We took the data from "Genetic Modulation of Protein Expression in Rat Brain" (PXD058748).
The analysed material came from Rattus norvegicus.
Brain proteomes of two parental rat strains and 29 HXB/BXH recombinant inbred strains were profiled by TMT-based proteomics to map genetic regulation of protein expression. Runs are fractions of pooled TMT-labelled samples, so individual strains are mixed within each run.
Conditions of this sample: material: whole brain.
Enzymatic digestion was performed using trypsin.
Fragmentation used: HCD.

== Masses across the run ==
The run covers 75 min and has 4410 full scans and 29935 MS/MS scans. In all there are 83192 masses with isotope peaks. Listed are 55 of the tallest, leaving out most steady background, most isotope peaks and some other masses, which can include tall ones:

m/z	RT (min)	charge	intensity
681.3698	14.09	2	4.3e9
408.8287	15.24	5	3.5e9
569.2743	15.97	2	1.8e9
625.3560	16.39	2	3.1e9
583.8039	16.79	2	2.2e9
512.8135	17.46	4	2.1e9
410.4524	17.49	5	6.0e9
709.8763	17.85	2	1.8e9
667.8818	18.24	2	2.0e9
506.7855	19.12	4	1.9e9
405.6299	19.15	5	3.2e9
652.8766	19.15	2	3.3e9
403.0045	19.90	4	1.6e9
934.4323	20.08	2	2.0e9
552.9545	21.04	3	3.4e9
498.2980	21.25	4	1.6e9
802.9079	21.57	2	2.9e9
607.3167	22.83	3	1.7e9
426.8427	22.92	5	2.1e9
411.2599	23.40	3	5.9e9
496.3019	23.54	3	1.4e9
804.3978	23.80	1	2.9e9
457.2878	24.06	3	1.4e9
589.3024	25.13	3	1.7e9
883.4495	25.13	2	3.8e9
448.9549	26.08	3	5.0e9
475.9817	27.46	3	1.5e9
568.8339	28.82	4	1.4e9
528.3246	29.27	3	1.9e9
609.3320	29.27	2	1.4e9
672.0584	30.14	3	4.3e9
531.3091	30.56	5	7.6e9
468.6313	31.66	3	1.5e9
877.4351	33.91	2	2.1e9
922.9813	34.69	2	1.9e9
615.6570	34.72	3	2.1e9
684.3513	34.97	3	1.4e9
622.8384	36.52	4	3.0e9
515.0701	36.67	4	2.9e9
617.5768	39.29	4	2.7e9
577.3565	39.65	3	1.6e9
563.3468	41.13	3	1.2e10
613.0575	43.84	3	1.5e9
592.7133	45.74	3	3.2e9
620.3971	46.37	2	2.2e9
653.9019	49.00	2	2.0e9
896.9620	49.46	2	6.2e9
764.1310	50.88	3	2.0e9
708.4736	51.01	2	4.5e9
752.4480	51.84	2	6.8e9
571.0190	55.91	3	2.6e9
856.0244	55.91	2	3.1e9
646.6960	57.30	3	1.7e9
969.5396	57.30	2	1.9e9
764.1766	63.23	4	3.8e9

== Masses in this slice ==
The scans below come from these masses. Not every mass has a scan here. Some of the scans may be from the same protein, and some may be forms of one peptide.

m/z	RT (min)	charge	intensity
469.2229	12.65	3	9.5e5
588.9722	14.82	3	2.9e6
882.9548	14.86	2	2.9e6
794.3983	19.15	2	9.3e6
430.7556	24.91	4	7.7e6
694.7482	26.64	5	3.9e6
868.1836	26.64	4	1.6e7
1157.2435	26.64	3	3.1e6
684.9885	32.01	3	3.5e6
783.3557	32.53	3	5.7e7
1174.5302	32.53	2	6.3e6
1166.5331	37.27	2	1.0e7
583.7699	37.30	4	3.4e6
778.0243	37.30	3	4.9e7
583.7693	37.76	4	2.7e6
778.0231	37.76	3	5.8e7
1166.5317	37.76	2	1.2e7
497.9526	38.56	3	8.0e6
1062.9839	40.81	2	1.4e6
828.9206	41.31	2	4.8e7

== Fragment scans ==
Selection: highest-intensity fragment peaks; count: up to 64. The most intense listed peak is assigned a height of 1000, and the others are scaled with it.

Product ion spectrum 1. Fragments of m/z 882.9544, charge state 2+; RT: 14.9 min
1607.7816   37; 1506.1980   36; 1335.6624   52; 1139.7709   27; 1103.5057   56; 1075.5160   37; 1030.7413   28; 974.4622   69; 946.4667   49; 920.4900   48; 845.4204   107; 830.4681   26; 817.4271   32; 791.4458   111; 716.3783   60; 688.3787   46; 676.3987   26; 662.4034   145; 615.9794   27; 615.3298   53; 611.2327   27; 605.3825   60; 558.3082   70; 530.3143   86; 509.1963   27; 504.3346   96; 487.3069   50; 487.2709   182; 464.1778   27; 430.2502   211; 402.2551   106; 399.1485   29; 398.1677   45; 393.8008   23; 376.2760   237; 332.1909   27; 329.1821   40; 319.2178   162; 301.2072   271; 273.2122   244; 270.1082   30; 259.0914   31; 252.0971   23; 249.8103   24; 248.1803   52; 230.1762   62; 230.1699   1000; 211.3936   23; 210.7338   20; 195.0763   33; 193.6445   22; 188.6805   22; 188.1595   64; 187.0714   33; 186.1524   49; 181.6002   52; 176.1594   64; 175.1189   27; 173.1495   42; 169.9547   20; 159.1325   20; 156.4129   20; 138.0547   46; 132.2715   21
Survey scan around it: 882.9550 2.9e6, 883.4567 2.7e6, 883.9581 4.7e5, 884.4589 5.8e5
Call: [TMT6plex]-AEGAGTEEEGTQK[TMT6plex] (99%)
Protein: Brain acid soluble protein 1 (Basp1, Q05175)
Identified fragments: 376.2760 = y1, 504.3346 = y2, 605.3825 = y3, 662.4034 = y4, 791.4458 = y5, 920.4900 = y6, 1335.6624 = y11, 301.2072 = b1, 430.2502 = b2, 487.2709 = b3, 558.3082 = b4, 615.3298 = b5, 716.3783 = b6, 845.4204 = b7, 974.4622 = b8, 1103.5057 = b9, 487.3069 = y2-NH3, 273.2122 = a1, 402.2551 = a2, 530.3143 = a4, 688.3787 = a6, 817.4271 = a7, 946.4667 = a8, 1075.5160 = a9, 187.0714 = internal EG, 259.0914 = internal EE, 230.1699 = cleaved tag

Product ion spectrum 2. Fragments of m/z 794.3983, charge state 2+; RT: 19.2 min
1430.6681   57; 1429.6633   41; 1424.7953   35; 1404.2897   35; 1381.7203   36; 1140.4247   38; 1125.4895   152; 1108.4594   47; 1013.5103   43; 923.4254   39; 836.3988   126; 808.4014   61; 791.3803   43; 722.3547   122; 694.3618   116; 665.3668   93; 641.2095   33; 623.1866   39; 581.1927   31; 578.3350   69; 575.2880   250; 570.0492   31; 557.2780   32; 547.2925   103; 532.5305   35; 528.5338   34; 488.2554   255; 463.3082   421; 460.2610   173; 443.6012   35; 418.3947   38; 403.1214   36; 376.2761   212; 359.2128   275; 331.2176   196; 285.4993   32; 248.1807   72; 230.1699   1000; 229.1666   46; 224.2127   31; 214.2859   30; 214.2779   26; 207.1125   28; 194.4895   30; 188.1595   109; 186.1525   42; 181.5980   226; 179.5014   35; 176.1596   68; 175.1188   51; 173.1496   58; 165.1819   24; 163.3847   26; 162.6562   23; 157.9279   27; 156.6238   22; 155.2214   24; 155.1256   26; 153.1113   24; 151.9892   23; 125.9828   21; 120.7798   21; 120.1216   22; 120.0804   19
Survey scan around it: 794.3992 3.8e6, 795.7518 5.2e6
Call: [TMT6plex]-EESFNSSDSK[TMT6plex] (99%)
Protein: Ribosome quality control complex subunit NEMF (Nemf, A0A8I6A9M7)
Identified fragments: 376.2761 = y1, 463.3082 = y2, 578.3350 = y3, 665.3668 = y4, 1013.5103 = y7, 359.2128 = b1, 488.2554 = b2, 575.2880 = b3, 722.3547 = b4, 836.3988 = b5, 923.4254 = b6, 1125.4895 = b8, 557.2780 = b3-H2O, 1108.4594 = b8-NH3, 331.2176 = a1, 460.2610 = a2, 547.2925 = a3, 694.3618 = a4, 808.4014 = a5, 120.0804 = immonium F, 230.1699 = cleaved tag

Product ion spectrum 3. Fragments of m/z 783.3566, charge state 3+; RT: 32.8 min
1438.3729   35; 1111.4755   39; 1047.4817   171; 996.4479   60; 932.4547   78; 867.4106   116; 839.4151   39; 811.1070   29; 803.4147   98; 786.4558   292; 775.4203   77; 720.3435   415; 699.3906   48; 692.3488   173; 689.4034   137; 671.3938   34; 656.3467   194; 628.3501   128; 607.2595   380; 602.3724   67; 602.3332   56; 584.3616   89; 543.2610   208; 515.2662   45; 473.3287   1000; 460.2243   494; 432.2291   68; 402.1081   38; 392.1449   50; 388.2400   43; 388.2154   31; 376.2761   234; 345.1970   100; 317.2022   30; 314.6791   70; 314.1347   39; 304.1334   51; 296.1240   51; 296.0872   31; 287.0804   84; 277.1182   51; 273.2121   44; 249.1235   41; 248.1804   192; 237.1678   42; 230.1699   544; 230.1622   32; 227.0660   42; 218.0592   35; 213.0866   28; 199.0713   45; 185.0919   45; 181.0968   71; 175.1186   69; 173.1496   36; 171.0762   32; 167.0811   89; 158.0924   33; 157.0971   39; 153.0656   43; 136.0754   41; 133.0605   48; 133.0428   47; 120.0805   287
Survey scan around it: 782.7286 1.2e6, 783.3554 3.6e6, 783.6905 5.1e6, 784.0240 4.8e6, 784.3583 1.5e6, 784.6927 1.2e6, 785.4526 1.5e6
Call: [TMT6plex]-DDM[Oxidation]IFEDC[Carbamidomethyl]GSM[Oxidation]PSEPK[TMT6plex] (99%)
Protein: Sodium/potassium-transporting ATPase subunit beta-1 (Atp1b1, P07340)
Identified fragments: 376.2761 = y1, 473.3287 = y2, 237.1678 = y2^2, 602.3724 = y3, 689.4034 = y4, 786.4558 = y5, 345.1970 = b1, 460.2243 = b2, 607.2595 = b3, 720.3435 = b4, 867.4106 = b5, 996.4479 = b6, 1111.4755 = b7, 584.3616 = y3-H2O, 671.3938 = y4-H2O, 543.2610 = b3-CH4SO, 656.3467 = b4-CH4SO, 803.4147 = b5-CH4SO, 932.4547 = b6-CH4SO, 1047.4817 = b7-CH4SO, 317.2022 = a1, 432.2291 = a2, 692.3488 = a4, 839.4151 = a5, 157.0971 = internal PS-CO, 167.0811 = internal PS-H2O, 185.0919 = internal PS, 218.0592 = internal C[Carbamidomethyl]G, 249.1235 = internal FE-CO, 277.1182 = internal FE, 296.1240 = internal PSE-H2O, 314.1347 = internal PSE, 392.1449 = internal FED, 120.0805 = immonium F, 133.0428 = immonium C(cam), 230.1699 = cleaved tag

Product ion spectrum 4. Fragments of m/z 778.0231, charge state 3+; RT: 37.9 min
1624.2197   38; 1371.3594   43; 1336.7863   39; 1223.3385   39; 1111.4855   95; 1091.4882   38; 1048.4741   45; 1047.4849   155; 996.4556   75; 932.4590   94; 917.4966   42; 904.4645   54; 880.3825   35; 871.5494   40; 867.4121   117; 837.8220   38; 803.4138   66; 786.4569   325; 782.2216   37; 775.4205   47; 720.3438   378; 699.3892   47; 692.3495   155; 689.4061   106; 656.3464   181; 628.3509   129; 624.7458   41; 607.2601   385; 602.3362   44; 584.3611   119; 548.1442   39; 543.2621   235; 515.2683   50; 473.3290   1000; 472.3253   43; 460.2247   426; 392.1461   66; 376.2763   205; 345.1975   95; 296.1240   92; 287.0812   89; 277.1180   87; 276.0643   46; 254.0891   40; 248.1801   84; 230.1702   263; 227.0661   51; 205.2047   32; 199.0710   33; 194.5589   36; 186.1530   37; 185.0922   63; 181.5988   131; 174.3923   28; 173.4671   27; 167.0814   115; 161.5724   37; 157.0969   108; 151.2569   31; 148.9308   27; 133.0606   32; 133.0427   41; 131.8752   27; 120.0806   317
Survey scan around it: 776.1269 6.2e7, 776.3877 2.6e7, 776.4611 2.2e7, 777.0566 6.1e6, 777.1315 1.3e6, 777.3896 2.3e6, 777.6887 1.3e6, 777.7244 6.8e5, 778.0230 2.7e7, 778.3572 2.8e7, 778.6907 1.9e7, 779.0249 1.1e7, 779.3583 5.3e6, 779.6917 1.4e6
Compared with scan 3, this peptide measures about 16.00 Da lighter. Shared peaks include that scan's b4, b5, b6, b7, y1, y2, y4 and y5.
Call: [TMT6plex]-DDM[Oxidation]IFEDC[Carbamidomethyl]GSMPSEPK[TMT6plex] (99%)
Protein: Sodium/potassium-transporting ATPase subunit beta-1 (Atp1b1, P07340)
Identified fragments: 376.2763 = y1, 473.3290 = y2, 689.4061 = y4, 786.4569 = y5, 917.4966 = y6, 345.1975 = b1, 460.2247 = b2, 607.2601 = b3, 720.3438 = b4, 867.4121 = b5, 996.4556 = b6, 1111.4855 = b7, 584.3611 = y3-H2O, 543.2621 = b3-CH4SO, 656.3464 = b4-CH4SO, 803.4138 = b5-CH4SO, 932.4590 = b6-CH4SO, 1047.4849 = b7-CH4SO, 692.3495 = a4, 157.0969 = internal PS-CO, 167.0814 = internal PS-H2O, 185.0922 = internal PS, 276.0643 = internal DC[Carbamidomethyl], 277.1180 = internal FE, 392.1461 = internal FED, 120.0806 = immonium F, 133.0427 = immonium C(cam), 230.1702 = cleaved tag

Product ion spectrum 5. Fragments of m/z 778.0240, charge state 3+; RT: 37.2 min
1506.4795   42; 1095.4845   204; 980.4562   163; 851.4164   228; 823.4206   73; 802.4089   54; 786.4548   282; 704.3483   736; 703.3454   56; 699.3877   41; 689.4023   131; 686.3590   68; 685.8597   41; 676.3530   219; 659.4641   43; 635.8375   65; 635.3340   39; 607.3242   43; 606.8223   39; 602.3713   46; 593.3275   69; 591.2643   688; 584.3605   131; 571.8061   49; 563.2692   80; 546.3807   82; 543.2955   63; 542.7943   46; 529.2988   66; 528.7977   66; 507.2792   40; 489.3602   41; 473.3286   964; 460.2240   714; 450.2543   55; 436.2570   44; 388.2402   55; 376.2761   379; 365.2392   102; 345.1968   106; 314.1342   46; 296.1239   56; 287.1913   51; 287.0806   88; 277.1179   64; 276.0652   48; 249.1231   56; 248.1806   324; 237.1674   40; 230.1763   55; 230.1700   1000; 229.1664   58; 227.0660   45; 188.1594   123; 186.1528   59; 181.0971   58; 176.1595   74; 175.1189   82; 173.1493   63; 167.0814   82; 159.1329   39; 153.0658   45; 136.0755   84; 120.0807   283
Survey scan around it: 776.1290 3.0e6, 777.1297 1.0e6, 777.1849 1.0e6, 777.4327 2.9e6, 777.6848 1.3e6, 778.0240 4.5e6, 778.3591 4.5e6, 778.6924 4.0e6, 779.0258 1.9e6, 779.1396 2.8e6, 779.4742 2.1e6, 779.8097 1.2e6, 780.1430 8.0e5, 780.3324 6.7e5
The same precursor as scan 4. A modification may sit on another residue here, which would move the fragments between the two sites. Recurring here: scan 4's b1, b2, y1, y2, y4 and y5.
Call: [TMT6plex]-DDMIFEDC[Carbamidomethyl]GSM[Oxidation]PSEPK[TMT6plex] (99%)
Protein: Sodium/potassium-transporting ATPase subunit beta-1 (Atp1b1, P07340)
Identified fragments: 376.2761 = y1, 473.3286 = y2, 237.1674 = y2^2, 602.3713 = y3, 689.4023 = y4, 786.4548 = y5, 345.1968 = b1, 460.2240 = b2, 591.2643 = b3, 704.3483 = b4, 851.4164 = b5, 980.4562 = b6, 1095.4845 = b7, 584.3605 = y3-H2O, 563.2692 = a3, 676.3530 = a4, 823.4206 = a5, 249.1231 = internal FE-CO, 276.0652 = internal DC[Carbamidomethyl], 277.1179 = internal FE, 296.1239 = internal PSE-H2O, 314.1342 = internal PSE, 120.0807 = immonium F, 230.1700 = cleaved tag

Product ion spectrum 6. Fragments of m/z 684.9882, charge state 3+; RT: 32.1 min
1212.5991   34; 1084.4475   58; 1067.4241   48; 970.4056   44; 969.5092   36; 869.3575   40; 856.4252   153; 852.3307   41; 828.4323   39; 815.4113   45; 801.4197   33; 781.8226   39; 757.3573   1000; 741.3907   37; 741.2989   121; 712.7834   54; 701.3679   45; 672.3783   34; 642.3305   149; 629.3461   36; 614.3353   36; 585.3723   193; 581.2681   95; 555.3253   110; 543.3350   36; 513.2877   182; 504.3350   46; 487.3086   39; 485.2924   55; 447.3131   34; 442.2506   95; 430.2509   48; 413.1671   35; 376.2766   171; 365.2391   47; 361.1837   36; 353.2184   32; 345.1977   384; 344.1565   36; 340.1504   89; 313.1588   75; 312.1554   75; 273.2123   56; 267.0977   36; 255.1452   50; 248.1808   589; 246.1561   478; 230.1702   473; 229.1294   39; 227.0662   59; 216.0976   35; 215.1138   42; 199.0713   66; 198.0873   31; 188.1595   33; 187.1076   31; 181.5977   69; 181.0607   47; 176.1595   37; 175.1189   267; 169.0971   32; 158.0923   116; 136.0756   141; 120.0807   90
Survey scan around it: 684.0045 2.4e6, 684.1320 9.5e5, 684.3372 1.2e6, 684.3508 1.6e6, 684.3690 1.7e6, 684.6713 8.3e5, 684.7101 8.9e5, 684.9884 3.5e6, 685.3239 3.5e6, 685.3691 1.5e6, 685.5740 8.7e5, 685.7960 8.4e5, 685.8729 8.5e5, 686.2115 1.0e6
Call: [TMT6plex]-DPAEDVINTQC[Carbamidomethyl]GYDAR (99%)
Protein: Tetraspanin-5 (Tspan5, Q68VK5)
Identified fragments: 175.1189 = y1, 246.1561 = y2, 361.1837 = y3, 581.2681 = y5, 741.2989 = y6, 869.3575 = y7, 970.4056 = y8, 1084.4475 = y9, 345.1977 = b1, 442.2506 = b2, 513.2877 = b3, 642.3305 = b4, 757.3573 = b5, 856.4252 = b6, 969.5092 = b7, 158.0923 = y1-NH3, 229.1294 = y2-NH3, 344.1565 = y3-NH3, 852.3307 = y7-NH3, 1067.4241 = y9-NH3, 485.2924 = a3, 614.3353 = a4, 828.4323 = a6, 169.0971 = internal PA, 198.0873 = internal NT-H2O, 216.0976 = internal NT, 413.1671 = internal PAED, 136.0756 = immonium Y, 230.1702 = cleaved tag

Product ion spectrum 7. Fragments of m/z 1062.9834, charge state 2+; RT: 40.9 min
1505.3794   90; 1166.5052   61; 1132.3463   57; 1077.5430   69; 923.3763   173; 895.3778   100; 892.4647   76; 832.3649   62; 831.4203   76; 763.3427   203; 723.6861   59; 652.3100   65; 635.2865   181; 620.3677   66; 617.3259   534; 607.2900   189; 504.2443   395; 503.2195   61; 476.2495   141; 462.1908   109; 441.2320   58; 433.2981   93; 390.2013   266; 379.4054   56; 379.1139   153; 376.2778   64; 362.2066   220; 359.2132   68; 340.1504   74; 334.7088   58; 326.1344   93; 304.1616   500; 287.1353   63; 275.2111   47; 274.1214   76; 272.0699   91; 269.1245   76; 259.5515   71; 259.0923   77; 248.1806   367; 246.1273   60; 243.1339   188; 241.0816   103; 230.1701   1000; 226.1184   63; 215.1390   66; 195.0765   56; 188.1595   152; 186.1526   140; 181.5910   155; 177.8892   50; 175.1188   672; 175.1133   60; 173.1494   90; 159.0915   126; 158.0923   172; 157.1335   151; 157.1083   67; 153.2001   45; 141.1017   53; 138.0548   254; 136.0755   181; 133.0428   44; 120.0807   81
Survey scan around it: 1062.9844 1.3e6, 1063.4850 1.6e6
Call: [TMT6plex]-C[Carbamidomethyl]NMQC[Carbamidomethyl]LEEVDALEER (99%)
Protein: Thiopurine S-methyltransferase (Tpmt, Q9Z0T0)
Identified fragments: 175.1188 = y1, 304.1616 = y2, 617.3259 = y5, 831.4203 = y7, 390.2013 = b1, 504.2443 = b2, 635.2865 = b3, 763.3427 = b4, 923.3763 = b5, 157.1083 = y1-H2O, 158.0923 = y1-NH3, 287.1353 = y2-NH3, 362.2066 = a1, 476.2495 = a2, 607.2900 = a3, 895.3778 = a5, 215.1390 = internal LE-CO, 241.0816 = internal EE-H2O, 243.1339 = internal LE, 246.1273 = internal C[Carbamidomethyl]L-CO, 259.0923 = internal EE, 274.1214 = internal C[Carbamidomethyl]L, 133.0428 = immonium C(cam), 230.1701 = cleaved tag

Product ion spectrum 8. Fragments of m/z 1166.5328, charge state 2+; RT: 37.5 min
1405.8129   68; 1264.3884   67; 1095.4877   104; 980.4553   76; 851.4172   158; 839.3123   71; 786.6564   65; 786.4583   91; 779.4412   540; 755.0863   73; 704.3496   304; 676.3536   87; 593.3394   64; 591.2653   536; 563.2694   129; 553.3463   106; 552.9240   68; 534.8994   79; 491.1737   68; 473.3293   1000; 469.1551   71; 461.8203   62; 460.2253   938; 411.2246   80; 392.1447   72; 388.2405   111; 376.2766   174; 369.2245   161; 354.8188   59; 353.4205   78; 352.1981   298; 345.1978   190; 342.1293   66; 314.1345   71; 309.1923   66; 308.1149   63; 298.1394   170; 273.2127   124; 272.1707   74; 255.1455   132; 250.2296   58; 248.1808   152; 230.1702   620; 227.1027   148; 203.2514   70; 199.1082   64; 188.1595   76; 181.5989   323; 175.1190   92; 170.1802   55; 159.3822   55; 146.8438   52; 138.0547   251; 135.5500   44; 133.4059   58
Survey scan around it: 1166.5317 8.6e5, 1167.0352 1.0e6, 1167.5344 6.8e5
Same neutral mass as scan 5, in a different charge state and at about the same time. Shared peaks include scan 5's b3, b4, b5, b6, b7, y1, y2 and y5.
Call: [TMT6plex]-DDMIFEDC[Carbamidomethyl]GSM[Oxidation]PSEPK[TMT6plex] (99%)
Protein: Sodium/potassium-transporting ATPase subunit beta-1 (Atp1b1, P07340)
Identified fragments: 376.2766 = y1, 473.3293 = y2, 786.4583 = y5, 345.1978 = b1, 460.2253 = b2, 591.2653 = b3, 704.3496 = b4, 851.4172 = b5, 980.4553 = b6, 1095.4877 = b7, 563.2694 = a3, 676.3536 = a4, 199.1082 = internal EP-CO, 227.1027 = internal EP, 314.1345 = internal PSE, 392.1447 = internal FED, 230.1702 = cleaved tag

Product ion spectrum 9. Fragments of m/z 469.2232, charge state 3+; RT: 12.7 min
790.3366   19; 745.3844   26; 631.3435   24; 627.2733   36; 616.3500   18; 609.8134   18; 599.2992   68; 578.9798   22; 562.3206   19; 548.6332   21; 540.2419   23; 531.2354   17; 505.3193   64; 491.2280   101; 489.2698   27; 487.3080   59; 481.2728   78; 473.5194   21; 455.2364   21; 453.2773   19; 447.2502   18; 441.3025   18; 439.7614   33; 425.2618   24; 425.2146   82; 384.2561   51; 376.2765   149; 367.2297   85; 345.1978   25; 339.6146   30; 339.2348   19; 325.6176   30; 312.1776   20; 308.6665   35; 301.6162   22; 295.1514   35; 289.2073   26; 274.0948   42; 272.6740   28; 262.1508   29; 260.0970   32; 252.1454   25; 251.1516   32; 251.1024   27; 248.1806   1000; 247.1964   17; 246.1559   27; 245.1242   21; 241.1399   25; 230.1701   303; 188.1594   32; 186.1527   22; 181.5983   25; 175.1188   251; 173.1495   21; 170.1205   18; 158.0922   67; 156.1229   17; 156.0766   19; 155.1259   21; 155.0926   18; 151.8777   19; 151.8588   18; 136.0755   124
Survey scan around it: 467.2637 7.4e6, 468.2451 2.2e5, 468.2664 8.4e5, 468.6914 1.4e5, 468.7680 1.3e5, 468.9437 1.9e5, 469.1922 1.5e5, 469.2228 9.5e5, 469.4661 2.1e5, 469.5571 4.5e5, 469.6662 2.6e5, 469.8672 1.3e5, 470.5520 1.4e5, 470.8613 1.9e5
Call: [TMT6plex]-DRDYSDYSR (99%)
Protein: Pre-mRNA-splicing factor CWC22 homolog (LOC134479416, A0ABK0LKE9)
Identified fragments: 175.1188 = y1, 262.1508 = y2, 425.2146 = y3, 540.2419 = y4, 627.2733 = y5, 790.3366 = y6, 531.2354 = y8^2, 345.1978 = b1, 251.1516 = b2^2, 308.6665 = b3^2, 491.2280 = b6^2, 158.0922 = y1-NH3, 245.1242 = y2-NH3, 599.2992 = b3-NH3, 136.0755 = immonium Y, 230.1701 = cleaved tag

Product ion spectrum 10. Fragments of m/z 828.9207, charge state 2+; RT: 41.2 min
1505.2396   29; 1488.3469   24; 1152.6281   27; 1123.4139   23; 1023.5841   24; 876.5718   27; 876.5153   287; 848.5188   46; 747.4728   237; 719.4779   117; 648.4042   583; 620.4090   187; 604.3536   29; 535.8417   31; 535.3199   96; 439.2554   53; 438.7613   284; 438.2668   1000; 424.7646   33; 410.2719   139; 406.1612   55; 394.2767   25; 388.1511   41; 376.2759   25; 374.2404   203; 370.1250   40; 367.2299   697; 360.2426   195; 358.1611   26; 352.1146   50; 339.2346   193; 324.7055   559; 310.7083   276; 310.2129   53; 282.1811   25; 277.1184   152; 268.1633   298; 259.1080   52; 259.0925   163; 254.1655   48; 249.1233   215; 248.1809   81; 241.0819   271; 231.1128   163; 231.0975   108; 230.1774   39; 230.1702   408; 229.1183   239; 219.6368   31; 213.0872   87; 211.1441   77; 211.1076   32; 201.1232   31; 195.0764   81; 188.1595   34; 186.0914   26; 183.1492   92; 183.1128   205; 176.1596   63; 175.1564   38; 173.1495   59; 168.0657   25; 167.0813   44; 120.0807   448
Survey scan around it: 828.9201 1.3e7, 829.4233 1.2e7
Call: [TMT6plex]-HAPLVEFEEEEV (99%)
Protein: Methylcrotonoyl-CoA carboxylase subunit alpha, mitochondrial (Mccc1, Q5I0C3)
Identified fragments: 367.2299 = b1, 438.2668 = b2, 535.3199 = b3, 648.4042 = b4, 747.4728 = b5, 876.5153 = b6, 438.7613 = b6^2, 1023.5841 = b7, 1152.6281 = b8, 229.1183 = y2-H2O, 358.1611 = y3-H2O, 339.2346 = a1, 410.2719 = a2, 620.4090 = a4, 719.4779 = a5, 848.5188 = a6, 183.1492 = internal PL-CO, 211.1441 = internal PL, 231.0975 = internal EE-CO, 241.0819 = internal EE-H2O, 249.1233 = internal EF-CO, 259.0925 = internal EE, 259.1080 = internal EF-H2O, 277.1184 = internal EF, 282.1811 = internal APL, 310.2129 = internal PLV, 388.1511 = internal EFE-H2O, 406.1612 = internal EFE, 439.2554 = internal PLVE, 120.0807 = immonium F, 230.1702 = cleaved tag

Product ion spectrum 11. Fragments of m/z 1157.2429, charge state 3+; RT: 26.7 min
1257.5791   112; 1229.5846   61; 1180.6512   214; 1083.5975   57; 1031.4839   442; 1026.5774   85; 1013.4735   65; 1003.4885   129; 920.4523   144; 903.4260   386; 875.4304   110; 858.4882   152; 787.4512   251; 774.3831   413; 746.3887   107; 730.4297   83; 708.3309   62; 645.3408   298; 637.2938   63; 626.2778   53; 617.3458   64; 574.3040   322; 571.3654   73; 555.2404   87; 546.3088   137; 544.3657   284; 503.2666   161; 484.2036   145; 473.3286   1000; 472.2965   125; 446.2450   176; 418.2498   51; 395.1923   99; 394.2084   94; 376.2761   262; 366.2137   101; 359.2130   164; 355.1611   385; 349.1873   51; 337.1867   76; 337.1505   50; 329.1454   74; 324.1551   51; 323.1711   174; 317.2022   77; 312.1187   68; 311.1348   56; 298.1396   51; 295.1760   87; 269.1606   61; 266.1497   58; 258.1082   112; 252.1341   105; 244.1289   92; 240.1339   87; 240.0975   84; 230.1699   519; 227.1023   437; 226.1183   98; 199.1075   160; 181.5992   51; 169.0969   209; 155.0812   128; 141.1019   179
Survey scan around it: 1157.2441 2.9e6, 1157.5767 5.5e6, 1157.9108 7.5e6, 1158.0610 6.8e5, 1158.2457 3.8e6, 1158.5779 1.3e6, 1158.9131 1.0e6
Call: [TMT6plex]-SEGAAEEQPEPAPAPEQEAAAPGPAAGGEAPK[TMT6plex] (99%)
Protein: Brain acid soluble protein 1 (Basp1, Q05175)
Identified fragments: 376.2761 = y1, 473.3286 = y2, 544.3657 = y3, 730.4297 = y5, 787.4512 = y6, 858.4882 = y7, 1026.5774 = y9, 1083.5975 = y10, 1180.6512 = y11, 317.2022 = b1, 446.2450 = b2, 503.2666 = b3, 574.3040 = b4, 645.3408 = b5, 774.3831 = b6, 903.4260 = b7, 1031.4839 = b8, 1257.5791 = b10, 617.3458 = y12-H2O^2, 1013.4735 = b8-H2O, 418.2498 = a2, 546.3088 = a4, 746.3887 = a6, 875.4304 = a7, 1003.4885 = a8, 1229.5846 = a10, 141.1019 = internal PA-CO, 155.0812 = internal PG, 169.0969 = internal PA, 199.1075 = internal PE-CO, 226.1183 = internal QP, 227.1023 = internal PE, 240.0975 = internal EQ-H2O, 240.1339 = internal APA, 252.1341 = internal PGP, 258.1082 = internal EQ, 266.1497 = internal PAP, 298.1396 = internal EPA, 311.1348 = internal QEA-H2O, 323.1711 = internal APGP, 324.1551 = internal PEP, 329.1454 = internal QEA, 337.1505 = internal EQP-H2O, 337.1867 = internal PAPA, 355.1611 = internal EQP, 394.2084 = internal PGPAA, 395.1923 = internal PEPA, 484.2036 = internal EEQP, 555.2404 = internal PEQEA, 626.2778 = internal PEQEAA, 230.1699 = cleaved tag

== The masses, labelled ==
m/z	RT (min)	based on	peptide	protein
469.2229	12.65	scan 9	[TMT6plex]-DRDYSDYSR	Pre-mRNA-splicing factor CWC22 homolog (A0ABK0LKE9)
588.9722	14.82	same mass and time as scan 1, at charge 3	[TMT6plex]-AEGAGTEEEGTQK[TMT6plex]	Basp1
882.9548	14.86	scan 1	[TMT6plex]-AEGAGTEEEGTQK[TMT6plex]	Basp1
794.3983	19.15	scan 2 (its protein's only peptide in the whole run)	[TMT6plex]-EESFNSSDSK[TMT6plex]	Nemf (rests on one peptide)
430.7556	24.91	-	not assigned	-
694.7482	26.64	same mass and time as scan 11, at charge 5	[TMT6plex]-SEGAAEEQPEPAPAPEQEAAAPGPAAGGEAPK[TMT6plex]	Basp1
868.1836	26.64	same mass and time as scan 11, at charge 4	[TMT6plex]-SEGAAEEQPEPAPAPEQEAAAPGPAAGGEAPK[TMT6plex]	Basp1
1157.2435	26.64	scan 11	[TMT6plex]-SEGAAEEQPEPAPAPEQEAAAPGPAAGGEAPK[TMT6plex]	Basp1
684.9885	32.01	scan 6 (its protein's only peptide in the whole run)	[TMT6plex]-DPAEDVINTQC[Carbamidomethyl]GYDAR	Tspan5 (rests on one peptide)
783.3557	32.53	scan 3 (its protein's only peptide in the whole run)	[TMT6plex]-DDM[Oxidation]IFEDC[Carbamidomethyl]GSM[Oxidation]PSEPK[TMT6plex]	Atp1b1 (rests on one peptide)
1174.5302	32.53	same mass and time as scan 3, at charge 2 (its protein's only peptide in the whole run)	[TMT6plex]-DDM[Oxidation]IFEDC[Carbamidomethyl]GSM[Oxidation]PSEPK[TMT6plex]	Atp1b1 (rests on one peptide)
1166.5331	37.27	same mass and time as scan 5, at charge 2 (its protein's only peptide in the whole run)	[TMT6plex]-DDMIFEDC[Carbamidomethyl]GSM[Oxidation]PSEPK[TMT6plex]	Atp1b1 (rests on one peptide)
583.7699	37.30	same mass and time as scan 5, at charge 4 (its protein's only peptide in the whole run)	[TMT6plex]-DDMIFEDC[Carbamidomethyl]GSM[Oxidation]PSEPK[TMT6plex]	Atp1b1 (rests on one peptide)
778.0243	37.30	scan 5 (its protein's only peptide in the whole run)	[TMT6plex]-DDMIFEDC[Carbamidomethyl]GSM[Oxidation]PSEPK[TMT6plex]	Atp1b1 (rests on one peptide)
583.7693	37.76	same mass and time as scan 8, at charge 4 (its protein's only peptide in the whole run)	[TMT6plex]-DDMIFEDC[Carbamidomethyl]GSM[Oxidation]PSEPK[TMT6plex]	Atp1b1 (rests on one peptide)
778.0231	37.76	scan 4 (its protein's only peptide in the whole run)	[TMT6plex]-DDM[Oxidation]IFEDC[Carbamidomethyl]GSMPSEPK[TMT6plex]	Atp1b1 (rests on one peptide)
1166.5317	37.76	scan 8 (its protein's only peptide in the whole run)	[TMT6plex]-DDMIFEDC[Carbamidomethyl]GSM[Oxidation]PSEPK[TMT6plex]	Atp1b1 (rests on one peptide)
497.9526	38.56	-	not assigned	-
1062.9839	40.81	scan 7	[TMT6plex]-C[Carbamidomethyl]NMQC[Carbamidomethyl]LEEVDALEER	Tpmt
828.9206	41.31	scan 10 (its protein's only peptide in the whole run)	[TMT6plex]-HAPLVEFEEEEV	Mccc1 (rests on one peptide)

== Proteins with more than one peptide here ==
- Scans 1 and 11: 2 peptides of Brain acid soluble protein 1 (Basp1, Q05175). These scans cover residues 26-38 and 91-122 of its 220 residues.